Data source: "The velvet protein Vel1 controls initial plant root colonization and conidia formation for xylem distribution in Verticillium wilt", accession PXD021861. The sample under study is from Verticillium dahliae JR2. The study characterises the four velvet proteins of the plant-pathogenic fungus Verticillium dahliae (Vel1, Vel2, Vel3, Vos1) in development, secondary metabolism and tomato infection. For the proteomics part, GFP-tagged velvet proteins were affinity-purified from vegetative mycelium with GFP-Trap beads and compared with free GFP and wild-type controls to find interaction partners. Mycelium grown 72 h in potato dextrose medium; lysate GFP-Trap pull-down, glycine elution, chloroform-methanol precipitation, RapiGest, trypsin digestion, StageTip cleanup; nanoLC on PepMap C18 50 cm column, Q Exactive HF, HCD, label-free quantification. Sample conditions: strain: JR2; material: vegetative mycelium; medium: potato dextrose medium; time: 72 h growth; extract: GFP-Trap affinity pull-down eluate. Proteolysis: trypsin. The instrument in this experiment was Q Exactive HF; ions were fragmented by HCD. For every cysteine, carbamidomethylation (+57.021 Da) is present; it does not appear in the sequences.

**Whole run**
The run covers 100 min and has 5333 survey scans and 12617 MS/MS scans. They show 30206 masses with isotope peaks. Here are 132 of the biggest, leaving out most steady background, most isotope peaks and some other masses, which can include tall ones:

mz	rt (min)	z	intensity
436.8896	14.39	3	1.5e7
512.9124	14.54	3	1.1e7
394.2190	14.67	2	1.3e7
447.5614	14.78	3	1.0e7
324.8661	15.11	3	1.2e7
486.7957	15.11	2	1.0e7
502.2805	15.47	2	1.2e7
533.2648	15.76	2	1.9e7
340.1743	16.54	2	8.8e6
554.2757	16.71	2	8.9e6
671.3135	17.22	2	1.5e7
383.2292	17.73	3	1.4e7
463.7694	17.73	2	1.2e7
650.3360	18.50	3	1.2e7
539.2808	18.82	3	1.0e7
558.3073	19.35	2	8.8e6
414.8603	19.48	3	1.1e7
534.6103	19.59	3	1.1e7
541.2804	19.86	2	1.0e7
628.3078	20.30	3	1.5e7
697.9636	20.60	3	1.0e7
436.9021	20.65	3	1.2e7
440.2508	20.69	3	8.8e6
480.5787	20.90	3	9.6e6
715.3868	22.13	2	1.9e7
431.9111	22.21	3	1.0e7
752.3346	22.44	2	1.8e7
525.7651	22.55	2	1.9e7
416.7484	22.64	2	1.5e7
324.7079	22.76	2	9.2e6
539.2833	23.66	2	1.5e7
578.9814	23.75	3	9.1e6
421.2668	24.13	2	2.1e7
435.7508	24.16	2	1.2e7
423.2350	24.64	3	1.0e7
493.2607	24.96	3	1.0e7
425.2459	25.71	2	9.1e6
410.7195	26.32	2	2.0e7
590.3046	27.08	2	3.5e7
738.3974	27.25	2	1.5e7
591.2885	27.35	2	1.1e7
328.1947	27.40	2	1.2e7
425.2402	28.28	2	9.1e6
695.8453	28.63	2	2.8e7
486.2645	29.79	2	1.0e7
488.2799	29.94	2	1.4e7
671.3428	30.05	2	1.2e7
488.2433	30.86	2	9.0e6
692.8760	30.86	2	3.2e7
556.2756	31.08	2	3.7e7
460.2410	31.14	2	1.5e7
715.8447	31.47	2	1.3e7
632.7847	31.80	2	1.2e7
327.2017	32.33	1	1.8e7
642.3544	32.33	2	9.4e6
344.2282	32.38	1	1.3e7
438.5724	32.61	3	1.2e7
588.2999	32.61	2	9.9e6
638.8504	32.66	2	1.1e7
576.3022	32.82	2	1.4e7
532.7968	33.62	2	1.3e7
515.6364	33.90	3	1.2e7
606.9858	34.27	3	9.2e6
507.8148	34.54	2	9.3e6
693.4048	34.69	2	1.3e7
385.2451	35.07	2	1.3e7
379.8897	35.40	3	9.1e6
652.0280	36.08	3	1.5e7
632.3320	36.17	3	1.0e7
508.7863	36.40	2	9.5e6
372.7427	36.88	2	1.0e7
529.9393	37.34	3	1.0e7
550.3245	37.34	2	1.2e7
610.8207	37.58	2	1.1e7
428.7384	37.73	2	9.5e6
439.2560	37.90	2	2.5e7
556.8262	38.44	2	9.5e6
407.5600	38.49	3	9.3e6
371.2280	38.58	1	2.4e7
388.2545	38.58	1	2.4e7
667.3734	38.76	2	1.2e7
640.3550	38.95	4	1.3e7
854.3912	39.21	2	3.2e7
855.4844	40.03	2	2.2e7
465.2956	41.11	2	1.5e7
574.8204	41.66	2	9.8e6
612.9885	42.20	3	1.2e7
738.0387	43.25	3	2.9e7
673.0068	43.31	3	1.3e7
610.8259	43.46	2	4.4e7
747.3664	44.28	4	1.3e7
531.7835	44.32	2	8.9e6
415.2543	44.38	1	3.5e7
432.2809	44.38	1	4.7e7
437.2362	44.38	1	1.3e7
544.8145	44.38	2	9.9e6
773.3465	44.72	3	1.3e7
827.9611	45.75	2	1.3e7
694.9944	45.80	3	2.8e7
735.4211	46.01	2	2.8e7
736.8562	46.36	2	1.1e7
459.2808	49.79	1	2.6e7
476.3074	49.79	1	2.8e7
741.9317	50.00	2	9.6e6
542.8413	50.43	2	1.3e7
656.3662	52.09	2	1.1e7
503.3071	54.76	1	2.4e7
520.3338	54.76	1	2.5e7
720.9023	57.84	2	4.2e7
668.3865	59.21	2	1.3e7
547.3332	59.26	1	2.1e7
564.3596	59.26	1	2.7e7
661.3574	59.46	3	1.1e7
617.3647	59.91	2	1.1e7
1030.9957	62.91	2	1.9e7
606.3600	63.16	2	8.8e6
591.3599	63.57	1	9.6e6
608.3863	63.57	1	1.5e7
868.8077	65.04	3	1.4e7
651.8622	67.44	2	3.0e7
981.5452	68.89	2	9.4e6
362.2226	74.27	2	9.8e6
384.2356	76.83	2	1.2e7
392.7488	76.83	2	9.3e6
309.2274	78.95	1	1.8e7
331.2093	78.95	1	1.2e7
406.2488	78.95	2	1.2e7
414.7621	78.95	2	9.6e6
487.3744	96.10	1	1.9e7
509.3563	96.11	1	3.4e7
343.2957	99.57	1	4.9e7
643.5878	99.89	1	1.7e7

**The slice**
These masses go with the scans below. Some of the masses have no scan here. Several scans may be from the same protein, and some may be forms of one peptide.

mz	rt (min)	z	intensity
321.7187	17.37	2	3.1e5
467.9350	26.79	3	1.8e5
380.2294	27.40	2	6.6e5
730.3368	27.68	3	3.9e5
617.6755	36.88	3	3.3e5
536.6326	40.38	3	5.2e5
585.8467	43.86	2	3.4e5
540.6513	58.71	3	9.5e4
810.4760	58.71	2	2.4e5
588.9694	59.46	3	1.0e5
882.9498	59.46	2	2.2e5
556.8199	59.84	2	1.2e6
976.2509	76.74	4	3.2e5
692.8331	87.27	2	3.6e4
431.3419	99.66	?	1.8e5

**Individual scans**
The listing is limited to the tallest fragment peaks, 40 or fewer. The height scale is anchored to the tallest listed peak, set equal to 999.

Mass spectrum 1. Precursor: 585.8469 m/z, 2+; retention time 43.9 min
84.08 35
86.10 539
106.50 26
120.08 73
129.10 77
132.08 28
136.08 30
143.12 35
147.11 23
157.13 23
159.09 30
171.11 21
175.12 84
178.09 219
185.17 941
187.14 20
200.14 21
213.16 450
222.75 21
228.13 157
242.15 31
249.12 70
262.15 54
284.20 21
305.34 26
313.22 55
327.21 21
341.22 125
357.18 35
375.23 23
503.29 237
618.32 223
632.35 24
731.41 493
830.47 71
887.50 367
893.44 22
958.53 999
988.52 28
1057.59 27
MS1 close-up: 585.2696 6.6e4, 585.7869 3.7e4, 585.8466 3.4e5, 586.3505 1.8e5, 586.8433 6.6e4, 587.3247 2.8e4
Explained peaks: [(175.12, "y1"), (262.15, "y2"), (375.23, "y3"), (503.29, "y4"), (618.32, "y5"), (731.41, "y6"), (830.47, "y7"), (887.50, "y8"), (958.53, "y9"), (1057.59, "y10"), (213.16, "b2"), (284.20, "b3"), (341.22, "b4"), (185.17, "a2"), (313.22, "a4"), (143.12, "VA-CO internal"), (171.11, "VA internal"), (228.13, "VAG internal"), (242.15, "QL internal"), (327.21, "VAGV internal"), (357.18, "LDQ internal"), (86.10, "L/I immonium")]
Assignment: LVAGVLDQLSR (99%)
Source protein: S-methyl-5'-thioadenosine phosphorylase (BJF96_g2789, A0AA44WN69)

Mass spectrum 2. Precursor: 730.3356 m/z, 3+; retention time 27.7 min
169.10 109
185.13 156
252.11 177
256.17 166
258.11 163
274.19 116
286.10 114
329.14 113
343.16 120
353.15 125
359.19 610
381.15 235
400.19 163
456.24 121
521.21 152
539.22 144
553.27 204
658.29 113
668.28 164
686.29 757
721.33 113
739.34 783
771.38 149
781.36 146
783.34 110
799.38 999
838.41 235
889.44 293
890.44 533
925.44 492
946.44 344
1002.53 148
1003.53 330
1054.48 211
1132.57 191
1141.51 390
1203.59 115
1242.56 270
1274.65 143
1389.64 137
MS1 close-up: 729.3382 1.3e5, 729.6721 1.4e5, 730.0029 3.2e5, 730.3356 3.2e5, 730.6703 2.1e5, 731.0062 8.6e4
Explained peaks: none made
Assignment: no confident match

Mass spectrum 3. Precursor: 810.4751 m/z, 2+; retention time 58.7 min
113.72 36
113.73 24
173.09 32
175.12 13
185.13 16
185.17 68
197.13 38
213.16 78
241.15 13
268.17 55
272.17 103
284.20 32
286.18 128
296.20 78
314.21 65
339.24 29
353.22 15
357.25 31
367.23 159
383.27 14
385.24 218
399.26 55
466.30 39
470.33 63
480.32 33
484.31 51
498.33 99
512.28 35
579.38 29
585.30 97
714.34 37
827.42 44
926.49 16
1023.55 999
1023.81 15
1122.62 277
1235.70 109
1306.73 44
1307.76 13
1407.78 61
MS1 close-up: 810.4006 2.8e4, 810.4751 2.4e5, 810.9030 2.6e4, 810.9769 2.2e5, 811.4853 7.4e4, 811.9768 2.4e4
Explained peaks: [(175.12, "y1"), (272.17, "y2"), (585.30, "y5"), (714.34, "y6"), (827.42, "y7"), (926.49, "y8"), (1023.55, "y9"), (512.28, "y9²⁺"), (1122.62, "y10"), (1235.70, "y11"), (1306.73, "y12"), (1407.78, "y13"), (213.16, "b2"), (314.21, "b3"), (385.24, "b4"), (498.33, "b5"), (296.20, "b3-H2O"), (367.23, "b4-H2O"), (480.32, "b5-H2O"), (579.38, "b6-H2O"), (185.17, "a2"), (357.25, "a4"), (470.33, "a5"), (173.09, "TA internal"), (185.13, "AI internal"), (197.13, "VP internal"), (268.17, "LTA-H2O internal"), (284.20, "AIV internal"), (286.18, "LTA internal"), (399.26, "LTAI internal")]
Assignment: VLTAIVPVLESPEPR (99%)
Source protein: Importin N-terminal domain-containing protein (BJF96_g9020, A0AA45AI77)

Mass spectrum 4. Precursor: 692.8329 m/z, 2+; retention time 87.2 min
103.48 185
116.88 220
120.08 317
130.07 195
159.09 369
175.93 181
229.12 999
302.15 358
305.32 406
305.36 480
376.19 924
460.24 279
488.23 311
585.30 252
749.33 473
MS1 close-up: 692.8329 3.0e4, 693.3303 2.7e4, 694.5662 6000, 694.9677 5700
Explained peaks: [(749.33, "y6"), (229.12, "b2"), (376.19, "b3"), (302.15, "FPG internal"), (488.23, "PGFW internal"), (120.08, "F immonium"), (159.09, "W immonium")]
Assignment: VEFLFPGFWEN (90%)
Source protein: S-methyl-5'-thioadenosine phosphorylase (BJF96_g2789, A0AA44WN69)

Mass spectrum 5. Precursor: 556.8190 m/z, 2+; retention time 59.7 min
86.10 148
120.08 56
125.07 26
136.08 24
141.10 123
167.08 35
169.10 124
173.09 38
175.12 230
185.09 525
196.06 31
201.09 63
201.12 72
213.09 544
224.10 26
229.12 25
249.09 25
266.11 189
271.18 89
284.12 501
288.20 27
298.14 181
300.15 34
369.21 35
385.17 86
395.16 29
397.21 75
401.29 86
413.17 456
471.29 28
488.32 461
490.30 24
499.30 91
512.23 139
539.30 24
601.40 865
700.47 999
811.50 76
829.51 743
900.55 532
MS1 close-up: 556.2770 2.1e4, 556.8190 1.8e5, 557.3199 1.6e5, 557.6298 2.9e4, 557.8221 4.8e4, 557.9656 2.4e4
Explained peaks: [(175.12, "y1"), (288.20, "y2"), (401.29, "y3"), (488.32, "y4"), (601.40, "y5"), (700.47, "y6"), (829.51, "y7"), (900.55, "y8"), (499.30, "y9²⁺"), (213.09, "b2"), (284.12, "b3"), (413.17, "b4"), (512.23, "b5"), (271.18, "y2-NH3"), (471.29, "y4-NH3"), (811.50, "y7-H2O"), (490.30, "y9-H2O²⁺"), (266.11, "b3-H2O"), (395.16, "b4-H2O"), (185.09, "a2"), (385.17, "a4"), (141.10, "PA-CO internal"), (169.10, "PA internal"), (173.09, "AE-CO internal"), (201.09, "AE internal"), (201.12, "IS internal"), (229.12, "EV internal"), (298.14, "PAE internal"), (300.15, "AEV internal"), (397.21, "PAEV internal"), (86.10, "L/I immonium")]
Assignment: DPAEVISLLR (99%)
Source protein: Ribulose-phosphate 3-epimerase (BJF96_g2264, A0A2J8FH11)

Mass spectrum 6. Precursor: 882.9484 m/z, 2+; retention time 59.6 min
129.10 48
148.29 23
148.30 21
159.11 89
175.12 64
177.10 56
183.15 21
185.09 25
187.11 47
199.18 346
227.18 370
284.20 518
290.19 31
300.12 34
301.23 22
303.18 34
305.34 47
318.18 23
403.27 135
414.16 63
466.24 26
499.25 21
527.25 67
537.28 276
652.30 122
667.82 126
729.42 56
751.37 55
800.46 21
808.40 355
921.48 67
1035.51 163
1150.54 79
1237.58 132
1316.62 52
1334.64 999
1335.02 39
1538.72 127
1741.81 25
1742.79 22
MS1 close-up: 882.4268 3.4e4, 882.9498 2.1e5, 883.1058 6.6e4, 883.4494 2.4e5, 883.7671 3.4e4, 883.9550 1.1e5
Explained peaks: [(175.12, "y1"), (303.18, "y3"), (466.24, "y4"), (537.28, "y5"), (652.30, "y6"), (751.37, "y7"), (808.40, "y8"), (921.48, "y9"), (1035.51, "y10"), (1150.54, "y11"), (1237.58, "y12"), (1334.64, "y13"), (667.82, "y13²⁺"), (1538.72, "y15"), (227.18, "b2"), (284.20, "b3"), (1316.62, "y13-H2O"), (199.18, "a2"), (185.09, "PS internal"), (300.12, "PSD internal"), (318.18, "LGF internal"), (414.16, "PSDN internal"), (527.25, "PSDNL internal")]
Assignment: ILGFPSDNLGVDAYGAR (99%)
Source protein: Uncharacterized protein (BJF96_g8977, A0A2J8BSG9)

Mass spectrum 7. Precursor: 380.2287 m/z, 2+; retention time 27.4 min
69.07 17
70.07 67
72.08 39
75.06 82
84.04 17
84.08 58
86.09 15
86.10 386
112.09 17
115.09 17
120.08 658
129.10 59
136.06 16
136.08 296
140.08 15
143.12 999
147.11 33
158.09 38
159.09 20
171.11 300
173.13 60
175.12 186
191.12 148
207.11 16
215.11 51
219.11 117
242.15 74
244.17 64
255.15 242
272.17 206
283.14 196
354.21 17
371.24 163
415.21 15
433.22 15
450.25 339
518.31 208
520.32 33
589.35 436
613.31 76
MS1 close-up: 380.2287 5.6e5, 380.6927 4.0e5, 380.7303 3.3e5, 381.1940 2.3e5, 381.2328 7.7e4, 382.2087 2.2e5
Explained peaks: [(175.12, "y1"), (272.17, "y2"), (371.24, "y3"), (518.31, "y4"), (589.35, "y5"), (171.11, "b2"), (242.15, "b3"), (158.09, "y1-NH3"), (255.15, "y2-NH3"), (354.21, "y3-NH3"), (143.12, "a2"), (191.12, "AF-CO internal"), (219.11, "AF internal"), (70.07, "P immonium"), (72.08, "V immonium"), (86.10, "L/I immonium"), (112.09, "R-NH3 immonium"), (120.08, "F immonium")]
Assignment: GIAFVPR (99%)
Source protein: Coronin (VDGE_06551, A0A2J8EWV4)

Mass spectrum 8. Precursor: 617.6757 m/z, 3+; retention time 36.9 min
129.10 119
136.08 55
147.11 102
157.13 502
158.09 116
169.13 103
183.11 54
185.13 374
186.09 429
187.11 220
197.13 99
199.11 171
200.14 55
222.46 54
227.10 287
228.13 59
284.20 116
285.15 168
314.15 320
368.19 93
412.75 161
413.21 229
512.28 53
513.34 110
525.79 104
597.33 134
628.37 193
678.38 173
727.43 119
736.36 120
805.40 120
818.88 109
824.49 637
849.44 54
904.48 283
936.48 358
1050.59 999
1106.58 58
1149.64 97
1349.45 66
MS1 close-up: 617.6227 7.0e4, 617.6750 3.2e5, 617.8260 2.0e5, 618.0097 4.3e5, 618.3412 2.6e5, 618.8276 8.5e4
Explained peaks: none made
Assignment: no peptide assigned

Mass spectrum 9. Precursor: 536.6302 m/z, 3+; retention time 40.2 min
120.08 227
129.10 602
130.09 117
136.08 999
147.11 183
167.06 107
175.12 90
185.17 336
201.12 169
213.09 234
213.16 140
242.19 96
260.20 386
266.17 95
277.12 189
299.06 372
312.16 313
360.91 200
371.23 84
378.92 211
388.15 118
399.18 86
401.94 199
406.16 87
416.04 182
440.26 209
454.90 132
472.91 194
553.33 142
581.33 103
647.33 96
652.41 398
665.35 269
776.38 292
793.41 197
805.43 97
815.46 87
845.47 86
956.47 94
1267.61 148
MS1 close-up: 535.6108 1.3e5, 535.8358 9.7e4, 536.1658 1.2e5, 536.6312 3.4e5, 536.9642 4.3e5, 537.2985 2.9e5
Explained peaks: [(147.11, "y1"), (260.20, "y2"), (665.35, "y5"), (793.41, "y6"), (956.47, "y7"), (1267.61, "y10"), (213.16, "b2"), (553.33, "b5"), (652.41, "b6"), (815.46, "b7"), (129.10, "y1-H2O"), (130.09, "y1-NH3"), (242.19, "y2-H2O"), (371.23, "y3-H2O"), (776.38, "y6-NH3"), (185.17, "a2"), (213.09, "PD internal"), (277.12, "EF internal"), (312.16, "PDV internal"), (388.15, "EFE-H2O internal"), (406.16, "EFE internal"), (120.08, "F immonium"), (136.08, "Y immonium")]
Assignment: VLKPDVYQEFELK (99%)
Source protein: NADH-cytochrome b5 reductase (BJF96_g1650, A0A2J8FCR7)

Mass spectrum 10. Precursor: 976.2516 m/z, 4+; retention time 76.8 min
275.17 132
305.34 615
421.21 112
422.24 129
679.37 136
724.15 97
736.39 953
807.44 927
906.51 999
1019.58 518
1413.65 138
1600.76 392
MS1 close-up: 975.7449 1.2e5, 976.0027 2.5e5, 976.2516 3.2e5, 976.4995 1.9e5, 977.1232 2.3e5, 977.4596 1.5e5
Explained peaks: [(275.17, "y3"), (422.24, "y4"), (679.37, "y7"), (736.39, "y8"), (807.44, "y9"), (906.51, "y10"), (1019.58, "y11"), (421.21, "b3"), (1600.76, "b15"), (1413.65, "b13-NH3")]
Assignment: EKYPDLNIEVDGGLGPGTIDQAADAGANVIVAGSAVFGAK as its M+2 isotope (50%) or EKYPDLN(+0.98)IEVDGGLGPGTIDQAADAGANVIVAGSAVFGAK as its M+1 isotope (5%) or anything else (45%)
Deamidation and a 13C precursor both add about 1 Da.
Source protein: Ribulose-phosphate 3-epimerase (BJF96_g2264, A0A2J8FH11), if the peptide is right

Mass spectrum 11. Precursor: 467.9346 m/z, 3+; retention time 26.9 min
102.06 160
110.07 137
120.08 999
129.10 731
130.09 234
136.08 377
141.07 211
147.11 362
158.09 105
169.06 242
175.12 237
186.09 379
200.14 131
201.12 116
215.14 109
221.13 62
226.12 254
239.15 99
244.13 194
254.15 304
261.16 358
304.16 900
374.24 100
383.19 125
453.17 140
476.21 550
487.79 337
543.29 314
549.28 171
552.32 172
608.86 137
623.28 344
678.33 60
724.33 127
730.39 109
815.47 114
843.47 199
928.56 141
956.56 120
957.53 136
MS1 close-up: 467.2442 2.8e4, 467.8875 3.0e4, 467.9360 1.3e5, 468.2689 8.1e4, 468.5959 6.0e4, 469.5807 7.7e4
Explained peaks: [(147.11, "y1"), (261.16, "y2"), (374.24, "y3"), (487.79, "y8²⁺"), (552.32, "y9²⁺"), (608.86, "y10²⁺"), (186.09, "b2"), (129.10, "y1-H2O"), (130.09, "y1-NH3"), (244.13, "y2-NH3"), (169.06, "b2-NH3"), (158.09, "a2"), (102.06, "E immonium"), (120.08, "F immonium")]
Assignment: ANLEVRPTFINK (99%)
Source protein: Uncharacterized protein (BJF96_g8977, A0A2J8BSG9)

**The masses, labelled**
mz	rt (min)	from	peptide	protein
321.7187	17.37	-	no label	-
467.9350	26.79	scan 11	ANLEVRPTFINK	Uncharacterized protein (A0A2J8BSG9)
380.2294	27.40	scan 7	GIAFVPR	Coronin (A0A2J8EWV4)
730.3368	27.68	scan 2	no label	-
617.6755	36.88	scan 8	no label	-
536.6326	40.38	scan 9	VLKPDVYQEFELK	NADH-cytochrome b5 reductase (A0A2J8FCR7)
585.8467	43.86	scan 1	LVAGVLDQLSR	S-methyl-5'-thioadenosine phosphorylase (A0AA44WN69)
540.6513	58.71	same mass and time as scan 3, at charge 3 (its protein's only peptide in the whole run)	VLTAIVPVLESPEPR	Importin N-terminal domain-containing protein (A0AA45AI77) (rests on one peptide)
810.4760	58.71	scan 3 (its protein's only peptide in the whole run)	VLTAIVPVLESPEPR	Importin N-terminal domain-containing protein (A0AA45AI77) (rests on one peptide)
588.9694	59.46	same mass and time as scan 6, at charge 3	ILGFPSDNLGVDAYGAR	Uncharacterized protein (A0A2J8BSG9)
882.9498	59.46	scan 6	ILGFPSDNLGVDAYGAR	Uncharacterized protein (A0A2J8BSG9)
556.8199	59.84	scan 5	DPAEVISLLR	Ribulose-phosphate 3-epimerase (A0A2J8FH11)
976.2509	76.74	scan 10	EKYPDLNIEVDGGLGPGTIDQAADAGANVIVAGSAVFGAK as its M+2 isotope (uncertain)	Ribulose-phosphate 3-epimerase (A0A2J8FH11), if the peptide is right
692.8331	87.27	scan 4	VEFLFPGFWEN	S-methyl-5'-thioadenosine phosphorylase (A0AA44WN69)
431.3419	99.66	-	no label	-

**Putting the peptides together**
- Scans 1 and 4: 2 peptides of S-methyl-5'-thioadenosine phosphorylase (BJF96_g2789, A0AA44WN69). These scans cover residues 250-260 and 297-307 of its 307 residues.
- Scans 6 and 11: 2 peptides of Uncharacterized protein (BJF96_g8977, A0A2J8BSG9). These scans cover residues 400-416 and 843-854 of its 974 residues.